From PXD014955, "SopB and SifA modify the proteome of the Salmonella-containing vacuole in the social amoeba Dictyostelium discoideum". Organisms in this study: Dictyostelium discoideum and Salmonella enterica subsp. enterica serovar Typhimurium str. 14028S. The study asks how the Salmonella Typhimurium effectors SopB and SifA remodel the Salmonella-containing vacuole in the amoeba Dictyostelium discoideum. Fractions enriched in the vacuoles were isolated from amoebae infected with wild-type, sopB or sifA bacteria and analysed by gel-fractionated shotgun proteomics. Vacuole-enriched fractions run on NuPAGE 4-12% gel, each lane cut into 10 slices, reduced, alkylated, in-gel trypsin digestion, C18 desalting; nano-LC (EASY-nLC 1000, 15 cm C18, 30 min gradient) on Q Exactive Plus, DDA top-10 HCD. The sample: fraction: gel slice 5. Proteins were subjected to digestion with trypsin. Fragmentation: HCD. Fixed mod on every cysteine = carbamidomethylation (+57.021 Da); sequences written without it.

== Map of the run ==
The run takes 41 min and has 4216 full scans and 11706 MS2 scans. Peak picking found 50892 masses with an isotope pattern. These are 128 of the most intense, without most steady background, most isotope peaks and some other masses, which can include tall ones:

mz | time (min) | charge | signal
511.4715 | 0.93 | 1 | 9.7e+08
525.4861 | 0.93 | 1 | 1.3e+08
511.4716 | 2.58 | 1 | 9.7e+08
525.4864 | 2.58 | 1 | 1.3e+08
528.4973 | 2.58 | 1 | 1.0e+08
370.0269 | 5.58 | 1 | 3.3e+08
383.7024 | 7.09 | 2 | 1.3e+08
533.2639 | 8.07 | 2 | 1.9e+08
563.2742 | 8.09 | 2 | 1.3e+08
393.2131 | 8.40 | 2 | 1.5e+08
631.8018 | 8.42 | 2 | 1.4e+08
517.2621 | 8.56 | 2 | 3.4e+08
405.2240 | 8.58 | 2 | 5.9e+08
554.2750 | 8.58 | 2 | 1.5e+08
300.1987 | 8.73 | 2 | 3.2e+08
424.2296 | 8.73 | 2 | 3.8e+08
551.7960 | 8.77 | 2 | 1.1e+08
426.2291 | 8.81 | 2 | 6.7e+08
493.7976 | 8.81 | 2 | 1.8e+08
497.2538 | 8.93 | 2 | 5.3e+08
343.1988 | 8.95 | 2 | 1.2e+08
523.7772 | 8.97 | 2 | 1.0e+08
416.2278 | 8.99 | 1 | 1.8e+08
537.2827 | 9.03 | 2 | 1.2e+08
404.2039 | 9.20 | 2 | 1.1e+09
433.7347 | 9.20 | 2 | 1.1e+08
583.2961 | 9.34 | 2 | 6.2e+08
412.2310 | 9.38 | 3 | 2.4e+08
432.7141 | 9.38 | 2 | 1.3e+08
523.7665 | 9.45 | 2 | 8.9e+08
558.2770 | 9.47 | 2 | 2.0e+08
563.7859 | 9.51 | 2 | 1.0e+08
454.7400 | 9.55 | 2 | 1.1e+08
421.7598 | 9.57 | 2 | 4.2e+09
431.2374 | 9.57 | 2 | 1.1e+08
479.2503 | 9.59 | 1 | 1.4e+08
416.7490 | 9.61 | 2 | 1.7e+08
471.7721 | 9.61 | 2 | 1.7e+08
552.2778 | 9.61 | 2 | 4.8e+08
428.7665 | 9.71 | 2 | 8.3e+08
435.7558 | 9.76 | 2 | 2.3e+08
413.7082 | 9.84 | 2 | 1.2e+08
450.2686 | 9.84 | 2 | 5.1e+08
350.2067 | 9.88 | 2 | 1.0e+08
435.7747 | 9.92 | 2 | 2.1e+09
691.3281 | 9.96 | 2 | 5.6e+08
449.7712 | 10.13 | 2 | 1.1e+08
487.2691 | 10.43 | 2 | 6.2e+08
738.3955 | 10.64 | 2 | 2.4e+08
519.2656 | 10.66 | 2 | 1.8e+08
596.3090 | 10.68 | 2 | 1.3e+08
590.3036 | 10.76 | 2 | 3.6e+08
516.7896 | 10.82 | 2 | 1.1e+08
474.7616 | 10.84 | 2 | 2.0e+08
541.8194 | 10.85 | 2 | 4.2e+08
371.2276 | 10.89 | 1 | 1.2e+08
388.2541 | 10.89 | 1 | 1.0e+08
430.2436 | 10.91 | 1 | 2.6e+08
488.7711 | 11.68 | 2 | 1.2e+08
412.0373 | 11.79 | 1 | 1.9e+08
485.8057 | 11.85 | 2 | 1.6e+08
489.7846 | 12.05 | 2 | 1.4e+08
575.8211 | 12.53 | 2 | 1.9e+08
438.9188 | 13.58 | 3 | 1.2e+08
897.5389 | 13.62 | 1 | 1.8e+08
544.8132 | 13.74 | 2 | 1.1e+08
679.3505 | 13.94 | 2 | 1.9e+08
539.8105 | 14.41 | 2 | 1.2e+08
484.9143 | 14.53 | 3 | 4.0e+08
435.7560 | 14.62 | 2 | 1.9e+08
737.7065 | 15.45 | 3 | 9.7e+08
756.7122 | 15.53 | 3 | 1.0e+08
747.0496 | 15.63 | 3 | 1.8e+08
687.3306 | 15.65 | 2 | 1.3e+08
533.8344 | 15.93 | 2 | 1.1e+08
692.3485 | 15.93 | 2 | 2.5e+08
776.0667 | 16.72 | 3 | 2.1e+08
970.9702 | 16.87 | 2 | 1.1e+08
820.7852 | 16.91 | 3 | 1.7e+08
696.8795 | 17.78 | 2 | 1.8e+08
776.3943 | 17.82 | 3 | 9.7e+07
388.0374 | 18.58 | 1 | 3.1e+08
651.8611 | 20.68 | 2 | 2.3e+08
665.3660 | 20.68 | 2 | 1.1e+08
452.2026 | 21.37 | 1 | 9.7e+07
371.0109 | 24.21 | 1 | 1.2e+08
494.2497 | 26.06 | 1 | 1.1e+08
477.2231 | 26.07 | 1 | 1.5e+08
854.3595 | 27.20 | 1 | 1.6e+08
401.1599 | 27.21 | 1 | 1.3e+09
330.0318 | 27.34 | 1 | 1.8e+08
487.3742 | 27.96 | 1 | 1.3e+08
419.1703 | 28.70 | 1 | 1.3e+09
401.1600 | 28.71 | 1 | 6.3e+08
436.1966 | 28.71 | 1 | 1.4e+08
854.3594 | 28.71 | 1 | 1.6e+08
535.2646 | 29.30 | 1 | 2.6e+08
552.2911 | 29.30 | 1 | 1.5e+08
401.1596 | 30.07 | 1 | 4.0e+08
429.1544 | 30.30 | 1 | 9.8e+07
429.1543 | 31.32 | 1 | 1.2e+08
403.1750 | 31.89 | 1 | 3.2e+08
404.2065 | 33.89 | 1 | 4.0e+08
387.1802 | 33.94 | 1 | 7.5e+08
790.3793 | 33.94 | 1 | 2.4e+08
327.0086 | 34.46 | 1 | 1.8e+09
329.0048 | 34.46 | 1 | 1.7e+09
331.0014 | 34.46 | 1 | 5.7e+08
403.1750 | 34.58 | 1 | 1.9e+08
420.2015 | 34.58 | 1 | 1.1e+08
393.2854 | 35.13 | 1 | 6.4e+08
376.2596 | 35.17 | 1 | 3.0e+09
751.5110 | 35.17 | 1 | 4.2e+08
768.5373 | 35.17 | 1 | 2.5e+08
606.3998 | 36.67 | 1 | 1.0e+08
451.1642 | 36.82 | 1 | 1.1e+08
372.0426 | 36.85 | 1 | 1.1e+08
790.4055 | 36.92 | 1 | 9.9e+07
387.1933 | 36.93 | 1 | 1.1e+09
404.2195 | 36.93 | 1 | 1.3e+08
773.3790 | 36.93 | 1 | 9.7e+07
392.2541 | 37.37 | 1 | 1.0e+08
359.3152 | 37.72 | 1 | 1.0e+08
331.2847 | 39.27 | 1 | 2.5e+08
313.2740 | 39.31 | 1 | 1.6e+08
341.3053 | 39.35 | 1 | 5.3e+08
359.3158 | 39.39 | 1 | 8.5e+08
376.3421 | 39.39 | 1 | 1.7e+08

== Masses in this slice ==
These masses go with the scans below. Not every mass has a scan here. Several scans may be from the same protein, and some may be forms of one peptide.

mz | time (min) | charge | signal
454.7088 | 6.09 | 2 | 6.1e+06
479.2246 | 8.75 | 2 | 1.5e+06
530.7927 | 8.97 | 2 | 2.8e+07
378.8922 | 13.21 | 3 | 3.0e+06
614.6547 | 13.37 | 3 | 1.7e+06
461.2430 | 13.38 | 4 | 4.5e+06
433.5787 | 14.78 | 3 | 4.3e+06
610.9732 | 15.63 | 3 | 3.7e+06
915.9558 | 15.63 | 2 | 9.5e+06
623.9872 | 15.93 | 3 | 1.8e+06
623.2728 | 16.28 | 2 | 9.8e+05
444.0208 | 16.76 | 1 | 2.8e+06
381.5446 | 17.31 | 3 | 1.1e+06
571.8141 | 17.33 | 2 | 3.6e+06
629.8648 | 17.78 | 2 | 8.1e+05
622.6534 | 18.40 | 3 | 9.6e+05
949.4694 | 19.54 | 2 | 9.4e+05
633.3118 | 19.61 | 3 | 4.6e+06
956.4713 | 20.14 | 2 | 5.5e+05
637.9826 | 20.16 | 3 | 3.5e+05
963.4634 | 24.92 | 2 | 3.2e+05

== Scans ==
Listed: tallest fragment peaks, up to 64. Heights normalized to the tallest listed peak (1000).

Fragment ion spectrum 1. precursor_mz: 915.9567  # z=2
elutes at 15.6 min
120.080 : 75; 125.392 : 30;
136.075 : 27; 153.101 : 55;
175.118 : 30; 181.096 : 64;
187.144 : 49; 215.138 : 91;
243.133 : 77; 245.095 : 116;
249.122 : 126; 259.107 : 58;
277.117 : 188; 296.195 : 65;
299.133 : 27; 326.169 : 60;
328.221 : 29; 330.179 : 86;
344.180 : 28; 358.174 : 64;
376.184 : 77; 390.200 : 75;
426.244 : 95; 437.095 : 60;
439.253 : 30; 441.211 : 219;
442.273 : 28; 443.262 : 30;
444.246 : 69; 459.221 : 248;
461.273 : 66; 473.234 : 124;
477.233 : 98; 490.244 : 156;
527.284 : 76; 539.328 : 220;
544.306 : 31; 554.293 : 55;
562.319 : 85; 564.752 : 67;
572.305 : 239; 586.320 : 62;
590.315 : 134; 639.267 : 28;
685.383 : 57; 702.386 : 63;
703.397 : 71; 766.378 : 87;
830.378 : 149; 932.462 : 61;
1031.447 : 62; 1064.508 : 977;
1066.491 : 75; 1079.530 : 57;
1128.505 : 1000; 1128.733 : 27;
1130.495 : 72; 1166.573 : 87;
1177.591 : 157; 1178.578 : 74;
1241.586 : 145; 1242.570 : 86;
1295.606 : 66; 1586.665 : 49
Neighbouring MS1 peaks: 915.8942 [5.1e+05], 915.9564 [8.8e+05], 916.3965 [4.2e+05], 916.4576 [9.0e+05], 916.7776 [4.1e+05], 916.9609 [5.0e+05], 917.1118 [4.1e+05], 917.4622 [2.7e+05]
Plausible peptides:
1) EFVTLLPSNPNEPAM[+15.9949]R (99%)
Matched peaks: {"y10": 1128.51, "y10-CH4SO": 1064.51, "b4-H2O": 459.22, "b5-H2O": 572.31, "b2": 277.12, "y11-CH4SO": 1177.59, "y4": 490.24, "y7": 830.38, "y11": 1241.59, "b5": 590.32, "a2": 249.12, "b4": 477.23, "y4-CH4SO": 426.24, "internal-TL": 215.14, "y7-CH4SO": 766.38, "a5": 562.32, "b3": 376.18, "immonium F": 120.08, "b6": 703.40, "y10^2": 564.75, "internal-FVTL": 461.27, "b3-H2O": 358.17, "y9": 1031.45, "b2-H2O": 259.11, "b6-H2O": 685.38, "internal-TL-CO": 187.14, "y1": 175.12, "internal-TLL": 328.22, "internal-PSNPNE": 639.27, "internal-PSN": 299.13}

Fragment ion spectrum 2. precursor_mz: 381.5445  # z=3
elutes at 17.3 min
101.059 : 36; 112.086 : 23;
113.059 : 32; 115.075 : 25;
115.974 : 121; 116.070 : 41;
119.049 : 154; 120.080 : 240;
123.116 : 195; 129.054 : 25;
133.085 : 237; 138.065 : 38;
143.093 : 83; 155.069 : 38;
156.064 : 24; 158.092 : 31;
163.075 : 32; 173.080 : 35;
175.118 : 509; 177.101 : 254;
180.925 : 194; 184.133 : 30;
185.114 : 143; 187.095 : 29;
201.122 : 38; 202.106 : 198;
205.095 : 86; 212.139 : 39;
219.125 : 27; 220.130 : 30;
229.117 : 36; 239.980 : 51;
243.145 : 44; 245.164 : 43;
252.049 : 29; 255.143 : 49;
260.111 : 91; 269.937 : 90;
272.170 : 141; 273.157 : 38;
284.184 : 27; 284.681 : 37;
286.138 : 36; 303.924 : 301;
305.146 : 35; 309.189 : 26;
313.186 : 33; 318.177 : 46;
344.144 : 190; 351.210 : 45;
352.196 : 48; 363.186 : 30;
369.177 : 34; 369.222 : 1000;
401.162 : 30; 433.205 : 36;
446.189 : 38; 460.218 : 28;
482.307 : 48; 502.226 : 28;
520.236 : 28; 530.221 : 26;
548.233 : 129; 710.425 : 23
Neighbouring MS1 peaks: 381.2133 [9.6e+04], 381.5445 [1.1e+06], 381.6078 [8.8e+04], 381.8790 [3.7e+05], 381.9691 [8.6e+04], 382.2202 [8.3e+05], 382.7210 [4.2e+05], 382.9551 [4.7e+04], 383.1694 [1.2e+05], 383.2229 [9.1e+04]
Plausible peptides:
1) GFIDDIIPPR (99%)
Matched peaks: {"y3": 369.22, "y1": 175.12, "a2": 177.10, "immonium F": 120.08, "internal-IDD": 344.14, "y3^2": 185.11, "y2": 272.17, "b5": 548.23, "b2": 205.10, "y2-NH3": 255.14, "y3-NH3": 352.20, "y4": 482.31, "b3": 318.18, "y3-H2O": 351.21, "internal-ID-CO": 201.12, "b4": 433.21, "internal-ID": 229.12, "y1-NH3": 158.09, "a5": 520.24, "b5-H2O": 530.22, "immonium R-NH3": 112.09, "y6": 710.43}

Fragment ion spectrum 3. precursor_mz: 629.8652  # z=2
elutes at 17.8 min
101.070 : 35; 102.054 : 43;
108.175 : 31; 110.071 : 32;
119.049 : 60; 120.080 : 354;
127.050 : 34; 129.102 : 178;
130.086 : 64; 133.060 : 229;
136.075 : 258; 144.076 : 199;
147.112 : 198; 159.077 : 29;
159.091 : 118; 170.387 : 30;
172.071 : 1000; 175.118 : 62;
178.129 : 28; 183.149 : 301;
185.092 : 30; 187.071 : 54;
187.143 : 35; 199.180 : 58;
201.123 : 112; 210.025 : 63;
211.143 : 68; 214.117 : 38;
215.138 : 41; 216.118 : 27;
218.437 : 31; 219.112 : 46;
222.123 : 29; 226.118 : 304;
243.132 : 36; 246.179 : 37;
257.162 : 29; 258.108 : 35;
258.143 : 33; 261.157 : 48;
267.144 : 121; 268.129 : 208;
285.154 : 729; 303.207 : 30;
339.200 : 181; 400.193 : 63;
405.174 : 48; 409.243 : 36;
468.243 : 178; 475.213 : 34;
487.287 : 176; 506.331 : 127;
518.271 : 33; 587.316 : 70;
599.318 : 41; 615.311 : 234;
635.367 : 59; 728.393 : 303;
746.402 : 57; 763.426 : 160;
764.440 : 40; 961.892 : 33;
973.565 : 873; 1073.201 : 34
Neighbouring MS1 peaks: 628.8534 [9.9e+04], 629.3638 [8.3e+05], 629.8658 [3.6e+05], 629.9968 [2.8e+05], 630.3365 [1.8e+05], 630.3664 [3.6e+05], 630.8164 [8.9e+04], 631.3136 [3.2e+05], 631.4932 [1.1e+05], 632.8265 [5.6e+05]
Plausible peptides:
1) NGIPIQEFLVK with an M+1 precursor (99%)
Matched peaks: {"b2": 172.07, "y8": 973.57, "b3": 285.15, "immonium F": 120.08, "internal-PIQEFL": 728.39, "internal-IP-CO": 183.15, "internal-PIQEF": 615.31, "b3-NH3": 268.13, "a2": 144.08, "y1": 147.11, "internal-PIQ": 339.20, "internal-PIQE": 468.24, "y1-H2O": 129.10, "y8^2": 487.29, "y6": 763.43, "y4": 506.33, "b3-H2O": 267.14, "internal-IP": 211.14, "y1-NH3": 130.09, "y5": 635.37, "y6-NH3": 746.40, "internal-FL": 261.16, "internal-QEF": 405.17, "immonium E": 102.05, "y2": 246.18, "immonium Q": 101.07, "internal-QE": 258.11, "a3": 257.16}

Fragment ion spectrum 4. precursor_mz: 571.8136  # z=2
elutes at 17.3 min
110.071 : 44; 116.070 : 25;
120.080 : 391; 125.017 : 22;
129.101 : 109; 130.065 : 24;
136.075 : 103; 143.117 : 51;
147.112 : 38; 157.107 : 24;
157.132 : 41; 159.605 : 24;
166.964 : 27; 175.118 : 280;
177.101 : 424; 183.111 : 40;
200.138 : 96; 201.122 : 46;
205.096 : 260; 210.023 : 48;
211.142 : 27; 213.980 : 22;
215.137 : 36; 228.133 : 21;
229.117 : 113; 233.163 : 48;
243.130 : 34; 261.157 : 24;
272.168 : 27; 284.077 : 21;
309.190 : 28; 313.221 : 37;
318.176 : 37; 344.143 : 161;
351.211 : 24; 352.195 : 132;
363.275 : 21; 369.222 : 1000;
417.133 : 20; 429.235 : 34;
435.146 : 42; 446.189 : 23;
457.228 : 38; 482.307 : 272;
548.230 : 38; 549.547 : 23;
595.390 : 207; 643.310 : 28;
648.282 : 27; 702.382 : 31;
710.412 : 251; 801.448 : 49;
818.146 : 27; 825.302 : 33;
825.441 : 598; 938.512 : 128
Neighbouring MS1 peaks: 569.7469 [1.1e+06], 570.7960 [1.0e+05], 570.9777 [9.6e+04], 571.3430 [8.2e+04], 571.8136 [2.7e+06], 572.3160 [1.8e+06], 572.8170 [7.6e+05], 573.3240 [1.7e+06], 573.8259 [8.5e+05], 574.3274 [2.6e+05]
The same neutral mass as scan 2, in a different charge state and at about the same time. Recurring here: that scan's b2, b3, b5, y1, y2, y3, y4 and y6.
Plausible peptides:
1) GFIDDIIPPR (99%)
Matched peaks: {"y3": 369.22, "y7": 825.44, "a2": 177.10, "immonium F": 120.08, "y1": 175.12, "y4": 482.31, "b2": 205.10, "y6": 710.41, "y5": 595.39, "internal-IDD": 344.14, "y3-NH3": 352.20, "y8": 938.51, "internal-ID": 229.12, "internal-FI-CO": 233.16, "internal-ID-CO": 201.12, "b5": 548.23, "internal-IDDI": 457.23, "b3": 318.18, "b6-H2O": 643.31, "internal-IP": 211.14, "y2": 272.17, "y1-H2O": 157.11, "y3-H2O": 351.21, "internal-FI": 261.16}

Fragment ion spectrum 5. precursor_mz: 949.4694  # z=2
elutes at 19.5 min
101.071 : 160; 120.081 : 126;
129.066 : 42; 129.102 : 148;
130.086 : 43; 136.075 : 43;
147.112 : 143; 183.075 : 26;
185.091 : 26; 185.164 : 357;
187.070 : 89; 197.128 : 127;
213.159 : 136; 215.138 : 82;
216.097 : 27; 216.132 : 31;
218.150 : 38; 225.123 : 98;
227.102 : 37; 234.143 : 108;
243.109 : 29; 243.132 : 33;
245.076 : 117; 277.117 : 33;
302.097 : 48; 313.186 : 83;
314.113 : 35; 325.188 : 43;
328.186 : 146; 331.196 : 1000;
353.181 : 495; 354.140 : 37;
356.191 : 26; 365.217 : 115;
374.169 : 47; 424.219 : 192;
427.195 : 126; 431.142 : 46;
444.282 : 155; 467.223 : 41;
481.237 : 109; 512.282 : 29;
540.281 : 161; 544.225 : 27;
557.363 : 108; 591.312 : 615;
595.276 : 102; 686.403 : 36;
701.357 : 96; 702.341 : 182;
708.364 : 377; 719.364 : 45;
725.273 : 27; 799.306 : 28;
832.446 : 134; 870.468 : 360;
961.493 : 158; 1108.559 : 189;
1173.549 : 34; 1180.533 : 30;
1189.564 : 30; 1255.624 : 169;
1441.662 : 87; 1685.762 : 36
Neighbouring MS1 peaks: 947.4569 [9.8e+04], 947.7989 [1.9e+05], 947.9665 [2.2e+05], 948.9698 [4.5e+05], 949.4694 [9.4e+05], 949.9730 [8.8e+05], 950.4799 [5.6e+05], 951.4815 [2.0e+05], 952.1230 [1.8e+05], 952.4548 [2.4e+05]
Plausible peptides:
1) IVDEGEFFEIQPEFAK (90%)
Matched peaks: {"y5": 591.31, "a2": 185.16, "y9": 1108.56, "y6-NH3": 702.34, "y10": 1255.62, "immonium Q": 101.07, "y8": 961.49, "y1-H2O": 129.10, "b3": 328.19, "y1": 147.11, "b2": 213.16, "y7": 832.45, "immonium F": 120.08, "y3": 365.22, "y6-H2O": 701.36, "internal-DEG": 302.10, "internal-PEF": 374.17, "internal-DEGE": 431.14, "y6": 719.36, "y1-NH3": 130.09, "y2": 218.15, "y14": 1685.76}
Probably co-isolated: EIQAGNLADDWELLPSK/2 at m/z 949.98, with y2 234.14, b2 243.13, y3 331.20, y4 444.28, y5 557.36, y6 686.40

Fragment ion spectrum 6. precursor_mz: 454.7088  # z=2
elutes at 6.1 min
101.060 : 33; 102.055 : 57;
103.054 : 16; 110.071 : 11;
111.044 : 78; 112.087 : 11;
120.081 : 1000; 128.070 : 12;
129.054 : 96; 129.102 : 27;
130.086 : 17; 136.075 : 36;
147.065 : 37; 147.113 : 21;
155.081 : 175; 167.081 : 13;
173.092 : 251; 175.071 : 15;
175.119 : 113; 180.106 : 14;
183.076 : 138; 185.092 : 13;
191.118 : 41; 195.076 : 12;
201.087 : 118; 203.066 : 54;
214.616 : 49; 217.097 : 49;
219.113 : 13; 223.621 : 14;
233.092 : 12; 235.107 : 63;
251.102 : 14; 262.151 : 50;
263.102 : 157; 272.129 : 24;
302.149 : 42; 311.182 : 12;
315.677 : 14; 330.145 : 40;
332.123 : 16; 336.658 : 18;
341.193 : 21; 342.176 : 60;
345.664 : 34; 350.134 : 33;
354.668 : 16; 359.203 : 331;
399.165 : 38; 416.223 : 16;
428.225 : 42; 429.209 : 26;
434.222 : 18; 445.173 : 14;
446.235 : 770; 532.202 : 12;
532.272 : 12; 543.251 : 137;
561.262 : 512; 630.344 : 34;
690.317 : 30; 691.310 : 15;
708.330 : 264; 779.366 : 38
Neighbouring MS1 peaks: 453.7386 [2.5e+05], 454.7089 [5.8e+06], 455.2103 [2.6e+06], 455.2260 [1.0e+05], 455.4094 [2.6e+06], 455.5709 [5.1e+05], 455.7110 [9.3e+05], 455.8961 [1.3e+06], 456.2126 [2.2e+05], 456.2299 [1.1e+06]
Plausible peptides:
1) EAFDSPSR (99%)
Matched peaks: {"immonium F": 120.08, "y4": 446.24, "y5": 561.26, "y3": 359.20, "y6": 708.33, "a2": 173.09, "internal-FD": 263.10, "b2-H2O": 183.08, "y5-H2O": 543.25, "b2": 201.09, "y1": 175.12, "internal-FD-CO": 235.11, "y3-NH3": 342.18, "a1": 102.06, "internal-DS": 203.07, "y2": 262.15, "y4-H2O^2": 214.62, "y4-H2O": 428.23, "internal-AF-CO": 191.12, "b3-H2O": 330.15, "y7": 779.37, "y6-H2O^2": 345.66, "internal-FDS": 350.13, "y6-H2O": 690.32, "y4-NH3": 429.21, "y5-H2O^2": 272.13, "y3-H2O": 341.19, "y6^2": 354.67, "internal-FDS-H2O": 332.12, "internal-DS-CO": 175.07, "y4^2": 223.62, "b4-H2O": 445.17, "internal-SP-H2O": 167.08, "internal-AF": 219.11, "internal-SP": 185.09, "b5-H2O": 532.20, "immonium R-NH3": 112.09}

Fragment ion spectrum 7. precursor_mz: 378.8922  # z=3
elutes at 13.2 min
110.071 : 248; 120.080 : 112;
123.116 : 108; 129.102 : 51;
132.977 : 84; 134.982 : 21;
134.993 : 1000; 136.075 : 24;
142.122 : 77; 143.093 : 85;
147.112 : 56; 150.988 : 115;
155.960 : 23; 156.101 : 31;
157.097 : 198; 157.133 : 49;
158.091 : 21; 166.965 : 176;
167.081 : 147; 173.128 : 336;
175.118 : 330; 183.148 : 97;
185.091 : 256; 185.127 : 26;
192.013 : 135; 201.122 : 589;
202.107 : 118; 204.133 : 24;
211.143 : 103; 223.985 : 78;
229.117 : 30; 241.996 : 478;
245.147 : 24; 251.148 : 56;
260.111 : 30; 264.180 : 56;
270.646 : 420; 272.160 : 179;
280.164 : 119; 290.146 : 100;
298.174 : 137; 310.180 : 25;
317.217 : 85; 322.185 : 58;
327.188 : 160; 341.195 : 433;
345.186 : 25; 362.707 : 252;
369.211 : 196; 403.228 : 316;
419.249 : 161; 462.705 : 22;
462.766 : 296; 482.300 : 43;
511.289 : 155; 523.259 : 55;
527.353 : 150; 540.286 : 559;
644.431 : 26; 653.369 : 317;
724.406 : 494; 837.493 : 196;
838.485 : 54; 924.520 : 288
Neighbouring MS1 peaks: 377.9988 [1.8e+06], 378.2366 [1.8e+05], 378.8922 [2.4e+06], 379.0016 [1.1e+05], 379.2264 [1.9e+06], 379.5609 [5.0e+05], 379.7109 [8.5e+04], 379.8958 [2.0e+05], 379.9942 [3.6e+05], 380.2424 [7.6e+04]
Plausible peptides:
1) IPSLAIHLDR (99%)
Matched peaks: {"internal-SL": 201.12, "y4": 540.29, "y6": 724.41, "y9^3": 341.20, "y4^2": 270.65, "internal-SL-CO": 173.13, "y1": 175.12, "y5": 653.37, "y3": 403.23, "y8^2": 462.77, "y8": 924.52, "internal-PS": 185.09, "y6^2": 362.71, "immonium H": 110.07, "internal-PS-CO": 157.10, "y7": 837.49, "internal-PSLA": 369.21, "internal-SLA": 272.16, "y7^2": 419.25, "y5^2": 327.19, "y9^2": 511.29, "internal-PS-H2O": 167.08, "b3": 298.17, "b3-H2O": 280.16, "b2": 211.14, "y2": 290.15, "a2": 183.15, "internal-AIH": 322.19, "internal-IH": 251.15, "y4-NH3": 523.26, "internal-LA-CO": 157.13, "b5": 482.30, "internal-LD": 229.12, "internal-LA": 185.13, "y1-NH3": 158.09}

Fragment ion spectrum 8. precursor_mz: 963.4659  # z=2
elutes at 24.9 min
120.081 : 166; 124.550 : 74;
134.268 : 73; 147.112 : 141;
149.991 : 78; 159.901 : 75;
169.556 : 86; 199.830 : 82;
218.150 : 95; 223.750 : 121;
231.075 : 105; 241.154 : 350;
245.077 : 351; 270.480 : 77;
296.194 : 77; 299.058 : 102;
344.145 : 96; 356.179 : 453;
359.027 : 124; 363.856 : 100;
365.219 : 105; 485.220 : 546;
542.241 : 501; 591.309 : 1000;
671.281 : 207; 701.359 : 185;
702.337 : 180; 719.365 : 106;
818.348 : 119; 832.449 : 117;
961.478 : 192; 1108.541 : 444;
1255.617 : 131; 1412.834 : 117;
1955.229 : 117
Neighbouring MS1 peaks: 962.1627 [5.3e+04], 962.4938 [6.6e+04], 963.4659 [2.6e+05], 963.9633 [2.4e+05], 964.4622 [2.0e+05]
Relative to scan 5, the neutral mass is about 27.99 Da heavier. The peaks in common include scan 5's y1, y2, y3, y5, y6, y7, y8 and y10. Shifted by that mass: that scan's b2 to 241.15, b3 to 356.18.
Plausible peptides:
1) [+27.9949]-IVDEGEFFEIQPEFAK (90%)
Matched peaks: {"y5": 591.31, "b4": 485.22, "b5": 542.24, "b3": 356.18, "internal-DE": 245.08, "b2": 241.15, "b6": 671.28, "y8": 961.48, "y6-H2O": 701.36, "y6-NH3": 702.34, "immonium F": 120.08, "y1": 147.11, "y10": 1255.62, "b7": 818.35, "y7": 832.45, "y6": 719.37, "y3": 365.22, "internal-VDE": 344.15, "y2": 218.15}

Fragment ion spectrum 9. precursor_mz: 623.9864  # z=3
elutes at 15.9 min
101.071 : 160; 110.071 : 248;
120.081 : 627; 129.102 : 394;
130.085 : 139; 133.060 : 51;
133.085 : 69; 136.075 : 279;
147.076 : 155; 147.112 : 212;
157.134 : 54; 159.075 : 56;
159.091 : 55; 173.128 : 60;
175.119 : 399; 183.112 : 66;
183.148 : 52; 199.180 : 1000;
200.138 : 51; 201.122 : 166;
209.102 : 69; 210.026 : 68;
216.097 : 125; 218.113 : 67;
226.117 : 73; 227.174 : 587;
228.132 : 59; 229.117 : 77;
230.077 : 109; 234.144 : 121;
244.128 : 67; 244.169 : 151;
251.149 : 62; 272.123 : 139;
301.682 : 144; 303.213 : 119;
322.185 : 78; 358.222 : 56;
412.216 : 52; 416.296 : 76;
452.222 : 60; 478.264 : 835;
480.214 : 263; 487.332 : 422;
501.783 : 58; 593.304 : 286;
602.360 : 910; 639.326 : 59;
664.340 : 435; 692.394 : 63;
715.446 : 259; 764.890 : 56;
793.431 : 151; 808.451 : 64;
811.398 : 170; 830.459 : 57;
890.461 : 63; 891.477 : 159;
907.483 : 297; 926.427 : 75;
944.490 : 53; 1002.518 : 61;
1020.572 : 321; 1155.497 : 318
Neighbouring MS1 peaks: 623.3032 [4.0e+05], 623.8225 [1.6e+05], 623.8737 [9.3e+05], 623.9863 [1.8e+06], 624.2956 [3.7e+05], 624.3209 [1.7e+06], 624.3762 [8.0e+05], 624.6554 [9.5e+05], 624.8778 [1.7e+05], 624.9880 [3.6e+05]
Plausible peptides:
1) [+27.9949]-SGVAHLAFDNDIDALKR (50%)
2) S[+27.9949]GVAHLAFDNDIDALKR (25%)
The doubt is over which residue is modified.
Matched peaks for the leading candidate: {"y5": 602.36, "immonium F": 120.08, "b7": 664.34, "y4": 487.33, "y1": 175.12, "b11": 1155.50, "b6": 593.30, "b5": 480.21, "y6": 715.45, "immonium H": 110.07, "b8": 811.40, "internal-DI-CO": 201.12, "y4^2": 244.17, "y5^2": 301.68, "b3": 272.12, "y2": 303.21, "internal-DN": 230.08, "internal-AHL": 322.19, "internal-DI": 229.12, "y3": 416.30, "b9": 926.43, "internal-AH": 209.10, "a3": 244.13, "internal-HL": 251.15, "a5": 452.22, "internal-GVA": 228.13, "y11^2": 639.33, "y7": 830.46, "y6^2": 358.22, "y3-NH3^2": 200.14}

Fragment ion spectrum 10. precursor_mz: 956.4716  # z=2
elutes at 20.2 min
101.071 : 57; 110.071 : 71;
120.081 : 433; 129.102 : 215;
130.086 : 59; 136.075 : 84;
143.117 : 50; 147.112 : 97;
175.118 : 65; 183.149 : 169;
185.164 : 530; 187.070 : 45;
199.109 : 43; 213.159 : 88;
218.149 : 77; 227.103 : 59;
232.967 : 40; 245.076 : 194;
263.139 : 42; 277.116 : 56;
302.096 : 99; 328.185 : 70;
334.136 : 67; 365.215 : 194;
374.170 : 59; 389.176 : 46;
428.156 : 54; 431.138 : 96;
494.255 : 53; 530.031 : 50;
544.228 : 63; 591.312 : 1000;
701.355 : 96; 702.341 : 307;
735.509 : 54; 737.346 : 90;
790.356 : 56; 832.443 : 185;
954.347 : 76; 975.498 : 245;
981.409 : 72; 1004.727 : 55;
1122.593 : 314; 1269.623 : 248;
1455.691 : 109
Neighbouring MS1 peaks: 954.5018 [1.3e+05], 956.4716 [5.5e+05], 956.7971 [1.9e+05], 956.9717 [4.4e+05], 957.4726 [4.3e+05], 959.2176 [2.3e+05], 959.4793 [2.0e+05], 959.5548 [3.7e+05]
Relative to scan 5, the neutral mass is about 14.00 Da heavier. Recurring here: scan 5's b2, b3, y1, y2, y3, y5 and y7. Shifted by that mass: scan 5's y8 to 975.50, y10 to 1269.62.
Plausible peptides:
1) IVDEGEFFE[+14.0157]IQPEFAK (90%)
Matched peaks: {"y5": 591.31, "a2": 185.16, "immonium F": 120.08, "y9": 1122.59, "y6-NH3": 702.34, "y10": 1269.62, "y8": 975.50, "y1-H2O": 129.10, "internal-DE": 245.08, "y3": 365.22, "y7": 832.44, "y12": 1455.69, "internal-DEG": 302.10, "y1": 147.11, "y6-H2O": 701.36, "internal-DEGE": 431.14, "b2": 213.16, "y2": 218.15, "b3": 328.19, "internal-GEF": 334.14, "internal-PEF": 374.17, "y1-NH3": 130.09, "internal-PE": 227.10, "immonium Q": 101.07, "b7": 790.36, "internal-EF": 277.12, "y4": 494.26, "internal-EG": 187.07}

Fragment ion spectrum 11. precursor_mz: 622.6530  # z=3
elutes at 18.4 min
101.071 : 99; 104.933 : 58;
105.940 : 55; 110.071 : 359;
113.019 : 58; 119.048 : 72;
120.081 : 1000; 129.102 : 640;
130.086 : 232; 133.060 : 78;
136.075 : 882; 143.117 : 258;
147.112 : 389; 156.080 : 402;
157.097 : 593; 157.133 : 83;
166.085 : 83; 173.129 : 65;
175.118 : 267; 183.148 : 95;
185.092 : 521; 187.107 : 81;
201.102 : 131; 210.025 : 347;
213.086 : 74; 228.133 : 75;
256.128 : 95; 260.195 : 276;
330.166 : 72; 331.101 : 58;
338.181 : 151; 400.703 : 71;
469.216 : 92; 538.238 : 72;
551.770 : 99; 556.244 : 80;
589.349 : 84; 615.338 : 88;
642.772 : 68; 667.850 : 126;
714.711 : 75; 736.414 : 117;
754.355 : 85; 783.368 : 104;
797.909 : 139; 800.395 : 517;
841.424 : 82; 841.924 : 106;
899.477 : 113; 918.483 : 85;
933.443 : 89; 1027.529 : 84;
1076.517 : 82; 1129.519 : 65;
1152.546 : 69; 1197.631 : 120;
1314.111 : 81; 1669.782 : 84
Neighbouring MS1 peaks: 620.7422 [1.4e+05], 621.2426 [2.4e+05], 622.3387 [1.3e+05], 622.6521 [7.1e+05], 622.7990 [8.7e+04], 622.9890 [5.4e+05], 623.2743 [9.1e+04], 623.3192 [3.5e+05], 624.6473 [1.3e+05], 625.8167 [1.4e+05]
Plausible peptides:
1) SPSPYHAVQYFSEILK (99%)
Matched peaks: {"immonium F": 120.08, "immonium Y": 136.08, "y1-H2O": 129.10, "a2": 157.10, "b2": 185.09, "y1": 147.11, "immonium H": 110.07, "y2": 260.20, "y1-NH3": 130.09, "y13^2": 797.91, "y11^2": 667.85, "y10": 1197.63, "y6": 736.41, "y7": 899.48, "y14^2+i": 841.92, "immonium Q": 101.07, "internal-PYHA": 469.22, "y8": 1027.53, "y5": 589.35, "y14^2": 841.42, "internal-VQ": 228.13}

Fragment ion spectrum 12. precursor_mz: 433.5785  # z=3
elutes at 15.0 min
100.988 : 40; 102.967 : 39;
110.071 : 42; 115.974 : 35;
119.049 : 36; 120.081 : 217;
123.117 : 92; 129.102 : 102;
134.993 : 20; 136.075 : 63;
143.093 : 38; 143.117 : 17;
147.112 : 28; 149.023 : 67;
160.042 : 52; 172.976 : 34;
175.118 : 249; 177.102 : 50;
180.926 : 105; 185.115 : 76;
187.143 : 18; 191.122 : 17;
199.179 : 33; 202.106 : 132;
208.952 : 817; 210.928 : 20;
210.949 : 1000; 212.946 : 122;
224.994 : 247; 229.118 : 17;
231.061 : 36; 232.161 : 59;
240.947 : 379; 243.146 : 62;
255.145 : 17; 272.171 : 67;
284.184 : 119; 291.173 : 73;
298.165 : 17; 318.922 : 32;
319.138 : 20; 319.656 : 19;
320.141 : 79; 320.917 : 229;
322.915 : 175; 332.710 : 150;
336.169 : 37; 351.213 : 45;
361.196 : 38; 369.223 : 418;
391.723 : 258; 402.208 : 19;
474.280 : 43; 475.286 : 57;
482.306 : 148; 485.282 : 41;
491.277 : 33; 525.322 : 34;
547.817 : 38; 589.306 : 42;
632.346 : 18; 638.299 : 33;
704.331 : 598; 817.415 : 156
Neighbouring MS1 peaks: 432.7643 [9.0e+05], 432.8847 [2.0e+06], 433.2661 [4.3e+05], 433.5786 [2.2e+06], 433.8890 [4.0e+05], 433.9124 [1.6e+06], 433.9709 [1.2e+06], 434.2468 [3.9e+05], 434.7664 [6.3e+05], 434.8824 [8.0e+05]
Relative to scan 4, the neutral mass is about 156.10 Da heavier. Recurring here: that scan's y1, y2, y3 and y4. Moved by the same mass: scan 4's b2 to 361.20 (b3 here), b3 to 474.28 (b4 here), b5 to 704.33 (b6 here).
Plausible peptides:
1) RGFIDDIIPPR (99%)
Matched peaks: {"b6": 704.33, "y3": 369.22, "y1": 175.12, "immonium F": 120.08, "b7": 817.42, "y4": 482.31, "y3^2": 185.12, "y2": 272.17, "y3-H2O": 351.21, "b4": 474.28, "b5": 589.31, "b3": 361.20, "y2-NH3": 255.15}

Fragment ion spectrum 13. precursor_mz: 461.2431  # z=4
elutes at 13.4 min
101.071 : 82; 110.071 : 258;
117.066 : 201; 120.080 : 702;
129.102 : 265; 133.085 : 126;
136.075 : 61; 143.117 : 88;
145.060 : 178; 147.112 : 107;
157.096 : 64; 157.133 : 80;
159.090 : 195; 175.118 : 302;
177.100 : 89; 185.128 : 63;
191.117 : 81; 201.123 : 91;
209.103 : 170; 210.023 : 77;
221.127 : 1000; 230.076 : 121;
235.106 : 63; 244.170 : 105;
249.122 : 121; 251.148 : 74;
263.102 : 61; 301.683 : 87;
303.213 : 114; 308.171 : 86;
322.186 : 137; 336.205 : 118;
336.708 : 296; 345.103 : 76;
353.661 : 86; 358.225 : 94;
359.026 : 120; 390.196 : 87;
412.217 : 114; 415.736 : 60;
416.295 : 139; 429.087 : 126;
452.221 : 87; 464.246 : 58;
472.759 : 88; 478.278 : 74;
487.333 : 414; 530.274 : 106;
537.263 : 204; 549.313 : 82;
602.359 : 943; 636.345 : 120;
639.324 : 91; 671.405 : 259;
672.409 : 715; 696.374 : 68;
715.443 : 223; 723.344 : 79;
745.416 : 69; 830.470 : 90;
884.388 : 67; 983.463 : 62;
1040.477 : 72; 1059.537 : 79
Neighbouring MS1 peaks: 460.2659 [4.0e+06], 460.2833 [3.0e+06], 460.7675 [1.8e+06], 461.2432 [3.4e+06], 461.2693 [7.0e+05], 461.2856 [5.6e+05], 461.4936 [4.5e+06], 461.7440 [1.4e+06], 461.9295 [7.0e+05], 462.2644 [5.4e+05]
Plausible peptides:
1) SGVAHLAFDNDIDALKR (99%)
Matched peaks: {"y5": 602.36, "immonium F": 120.08, "y4": 487.33, "y1": 175.12, "internal-GV-CO": 129.10, "immonium H": 110.07, "y6": 715.44, "a2": 117.07, "b2": 145.06, "internal-AH": 209.10, "y3": 416.30, "internal-AHL": 322.19, "internal-DN": 230.08, "b7": 636.35, "y2": 303.21, "y9^2": 530.27, "y4^2": 244.17, "y6^2": 358.23, "y11^2": 639.32, "y7": 830.47, "y8^2": 472.76, "y5^2": 301.68, "b5": 452.22, "internal-VAH": 308.17, "internal-LA-CO": 157.13, "y9": 1059.54, "internal-DND": 345.10, "internal-HL": 251.15, "internal-GV": 157.10, "internal-LA": 185.13, "internal-FD-CO": 235.11, "internal-FD": 263.10, "y7^2": 415.74, "y12^3": 464.25}

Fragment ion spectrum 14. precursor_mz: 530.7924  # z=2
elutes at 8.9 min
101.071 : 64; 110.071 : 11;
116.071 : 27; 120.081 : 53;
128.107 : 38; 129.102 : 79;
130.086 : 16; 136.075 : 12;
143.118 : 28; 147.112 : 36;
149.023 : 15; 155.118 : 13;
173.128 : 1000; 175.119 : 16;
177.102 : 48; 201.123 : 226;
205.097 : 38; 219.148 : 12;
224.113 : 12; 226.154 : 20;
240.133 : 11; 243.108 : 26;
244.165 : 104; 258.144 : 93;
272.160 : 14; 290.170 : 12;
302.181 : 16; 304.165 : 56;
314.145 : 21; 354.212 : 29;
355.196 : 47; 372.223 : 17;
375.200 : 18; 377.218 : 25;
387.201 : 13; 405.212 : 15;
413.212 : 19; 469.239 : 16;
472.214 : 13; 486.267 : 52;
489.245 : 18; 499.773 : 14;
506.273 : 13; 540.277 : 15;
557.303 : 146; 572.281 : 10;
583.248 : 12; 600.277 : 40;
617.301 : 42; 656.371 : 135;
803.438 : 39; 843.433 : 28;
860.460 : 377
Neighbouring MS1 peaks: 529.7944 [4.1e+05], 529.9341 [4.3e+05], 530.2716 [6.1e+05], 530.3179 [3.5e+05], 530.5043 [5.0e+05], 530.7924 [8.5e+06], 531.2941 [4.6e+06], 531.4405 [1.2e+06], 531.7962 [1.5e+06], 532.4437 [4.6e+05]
Plausible peptides:
1) TVGFVANQPK (99%)
Matched peaks: {"a2": 173.13, "y8": 860.46, "b2": 201.12, "y5": 557.30, "y6": 656.37, "y2": 244.17, "b3": 258.14, "y1-H2O": 129.10, "immonium Q": 101.07, "internal-VGF": 304.17, "immonium F": 120.08, "y4": 486.27, "internal-GF-CO": 177.10, "y3-NH3": 355.20, "y7": 803.44, "internal-GF": 205.10, "y1": 147.11, "y3-H2O": 354.21, "y8-NH3": 843.43, "internal-NQ": 243.11, "a4": 377.22, "internal-ANQ": 314.15, "y2-H2O": 226.15, "internal-VANQ": 413.21, "internal-GFVA": 375.20, "y3": 372.22, "y4-NH3": 469.24, "y1-NH3": 130.09, "b4": 405.21, "y5-NH3": 540.28, "b4-H2O": 387.20, "b3-H2O": 240.13}

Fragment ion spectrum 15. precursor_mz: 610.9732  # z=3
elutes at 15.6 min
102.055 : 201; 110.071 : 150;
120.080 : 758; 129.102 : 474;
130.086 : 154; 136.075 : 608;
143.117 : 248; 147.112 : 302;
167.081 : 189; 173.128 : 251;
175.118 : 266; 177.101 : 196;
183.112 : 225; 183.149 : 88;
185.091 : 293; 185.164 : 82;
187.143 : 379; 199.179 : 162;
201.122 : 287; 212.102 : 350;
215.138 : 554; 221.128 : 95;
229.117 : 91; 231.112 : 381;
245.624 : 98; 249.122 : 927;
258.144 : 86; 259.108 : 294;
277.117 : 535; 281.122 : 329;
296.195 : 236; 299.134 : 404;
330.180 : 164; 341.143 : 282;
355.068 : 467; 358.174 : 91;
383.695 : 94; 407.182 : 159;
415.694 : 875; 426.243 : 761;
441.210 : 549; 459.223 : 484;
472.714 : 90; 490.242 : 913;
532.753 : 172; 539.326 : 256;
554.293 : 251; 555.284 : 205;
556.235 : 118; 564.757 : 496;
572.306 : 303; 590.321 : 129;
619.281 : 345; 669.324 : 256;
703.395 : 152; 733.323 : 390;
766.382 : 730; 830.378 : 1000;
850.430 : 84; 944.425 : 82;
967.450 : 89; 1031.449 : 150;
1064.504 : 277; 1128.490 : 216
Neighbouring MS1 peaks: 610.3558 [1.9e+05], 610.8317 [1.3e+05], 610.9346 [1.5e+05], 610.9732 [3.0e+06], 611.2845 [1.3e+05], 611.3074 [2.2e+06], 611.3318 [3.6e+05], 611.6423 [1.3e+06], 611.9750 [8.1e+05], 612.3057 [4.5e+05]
Same neutral mass as scan 1, at another charge and at about the same time. Shared peaks include that scan's b5, b6, y1, y4, y7, y9, y10 and y10^2.
Plausible peptides:
1) EFVTLLPSNPNEPAM[+15.9949]R (99%)
Matched peaks: {"y7": 830.38, "a2": 249.12, "y4": 490.24, "y7^2": 415.69, "y4-CH4SO": 426.24, "immonium F": 120.08, "y7-CH4SO": 766.38, "internal-TL": 215.14, "b2": 277.12, "y10^2": 564.76, "b4-H2O": 459.22, "internal-PSN": 299.13, "y6": 733.32, "internal-TL-CO": 187.14, "internal-NP": 212.10, "y5": 619.28, "internal-PSN-H2O": 281.12, "b5-H2O": 572.31, "b2-H2O": 259.11, "internal-PS": 185.09, "internal-VT": 201.12, "internal-PNE": 341.14, "y10-CH4SO": 1064.50, "y1": 175.12, "y12-NH3^2": 669.32, "internal-VT-CO": 173.13, "internal-VT-H2O": 183.11, "y10": 1128.49, "y5-CH4SO": 555.28, "a1": 102.06, "internal-PS-H2O": 167.08, "y10-CH4SO^2": 532.75, "y7-NH3^2": 407.18, "b6": 703.40, "y9": 1031.45, "b5": 590.32, "y10-NH3^2": 556.24, "y4^2": 245.62, "y7-CH4SO^2": 383.70, "b3-H2O": 358.17, "y8^2": 472.71, "y9-CH4SO": 967.45, "y8": 944.43}

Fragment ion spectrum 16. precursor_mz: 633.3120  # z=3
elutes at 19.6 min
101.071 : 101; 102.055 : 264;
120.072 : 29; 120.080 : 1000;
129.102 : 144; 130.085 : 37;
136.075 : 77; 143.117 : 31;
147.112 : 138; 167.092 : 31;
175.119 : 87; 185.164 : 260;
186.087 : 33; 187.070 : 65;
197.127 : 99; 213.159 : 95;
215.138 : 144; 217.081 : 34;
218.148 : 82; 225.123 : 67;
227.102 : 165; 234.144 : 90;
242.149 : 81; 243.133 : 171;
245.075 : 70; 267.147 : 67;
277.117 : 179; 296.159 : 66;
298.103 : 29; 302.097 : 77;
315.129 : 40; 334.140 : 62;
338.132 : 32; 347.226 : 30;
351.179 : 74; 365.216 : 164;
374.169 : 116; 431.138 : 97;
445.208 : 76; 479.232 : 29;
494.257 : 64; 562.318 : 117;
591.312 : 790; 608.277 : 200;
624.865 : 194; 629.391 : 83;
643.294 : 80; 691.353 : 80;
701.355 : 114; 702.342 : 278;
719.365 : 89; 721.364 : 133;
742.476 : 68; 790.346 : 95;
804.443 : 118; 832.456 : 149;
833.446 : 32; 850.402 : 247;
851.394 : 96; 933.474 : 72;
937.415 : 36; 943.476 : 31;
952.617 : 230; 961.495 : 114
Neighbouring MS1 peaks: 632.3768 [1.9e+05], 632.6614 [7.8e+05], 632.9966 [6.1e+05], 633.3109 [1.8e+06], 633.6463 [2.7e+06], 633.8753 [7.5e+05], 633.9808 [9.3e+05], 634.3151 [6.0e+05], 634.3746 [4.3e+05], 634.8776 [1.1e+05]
Same neutral mass as scan 5, at another charge and at about the same time. The peaks in common include that scan's b2, y1, y2, y3, y5, y6, y7 and y8.
Plausible peptides:
1) IVDEGEFFEIQPEFAK (99%)
Matched peaks: {"immonium F": 120.08, "y5": 591.31, "y6-NH3": 702.34, "immonium E": 102.06, "a2": 185.16, "internal-EF": 277.12, "internal-EI": 243.13, "internal-PE": 227.10, "y3": 365.22, "y7": 832.46, "y1-H2O": 129.10, "internal-EI-CO": 215.14, "y1": 147.11, "internal-PEF": 374.17, "y6-H2O": 701.36, "y8": 961.50, "immonium Q": 101.07, "internal-DEGE": 431.14, "b2": 213.16, "y6": 719.37, "y2": 218.15, "internal-IQ": 242.15, "b6": 643.29, "internal-DEG": 302.10, "internal-PEFA": 445.21, "y6-H2O^2": 351.18, "internal-DE": 245.08, "internal-EI-H2O": 225.12, "y5^2": 296.16, "internal-EG": 187.07, "y4": 494.26, "internal-GEF": 334.14, "y1-NH3": 130.09, "b8": 937.42, "internal-DE-CO": 217.08, "y8-H2O": 943.48}
Probably co-isolated: QGEPLLLILDR/2 at m/z 633.87, with y1 175.12, b2 186.09, b3 315.13, y5 629.39, y6 742.48, y8 952.62

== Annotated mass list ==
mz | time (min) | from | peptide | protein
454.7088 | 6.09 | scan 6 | EAFDSPSR | pccB
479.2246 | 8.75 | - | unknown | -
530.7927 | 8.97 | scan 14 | TVGFVANQPK | pccB
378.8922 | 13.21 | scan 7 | IPSLAIHLDR | dnpep
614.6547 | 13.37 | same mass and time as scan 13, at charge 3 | SGVAHLAFDNDIDALKR | pccB
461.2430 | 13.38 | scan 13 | SGVAHLAFDNDIDALKR | pccB
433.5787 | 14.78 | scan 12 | RGFIDDIIPPR | pccB
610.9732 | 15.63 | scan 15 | EFVTLLPSNPNEPAM[+15.9949]R | pccB
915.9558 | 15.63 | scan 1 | EFVTLLPSNPNEPAM[+15.9949]R | pccB
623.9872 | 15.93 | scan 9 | [+27.9949]-SGVAHLAFDNDIDALKR (only a guess) | pccB, if the peptide is right
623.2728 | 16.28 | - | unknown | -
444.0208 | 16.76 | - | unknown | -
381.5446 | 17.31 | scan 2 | GFIDDIIPPR | pccB
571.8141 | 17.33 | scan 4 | GFIDDIIPPR | pccB
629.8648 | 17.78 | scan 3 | NGIPIQEFLVK with an M+1 precursor | dnpep
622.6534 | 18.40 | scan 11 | SPSPYHAVQYFSEILK | dnpep
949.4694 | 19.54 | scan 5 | IVDEGEFFEIQPEFAK | pccB
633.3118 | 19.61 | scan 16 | IVDEGEFFEIQPEFAK | pccB
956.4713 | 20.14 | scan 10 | IVDEGEFFE[+14.0157]IQPEFAK | pccB
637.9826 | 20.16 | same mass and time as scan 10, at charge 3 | IVDEGEFFE[+14.0157]IQPEFAK | pccB
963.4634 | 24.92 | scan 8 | [+27.9949]-IVDEGEFFEIQPEFAK | pccB

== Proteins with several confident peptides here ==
- Scans 1, 2, 4, 5, 6, 8, 10, 12, 13, 14, 15 and 16: 7 peptides of Propionyl-CoA carboxylase beta chain, mitochondrial (pccB, Q8T131). These scans cover residues 269-285, 288-311, 337-352, 365-374 and 513-523 of its 553 residues. Scan 9 may belong here too.
- Scans 3, 7 and 11: 3 peptides of Aspartyl aminopeptidase (dnpep, Q54M70). These scans cover residues 18-33, 153-162 and 406-416 of its 484 residues.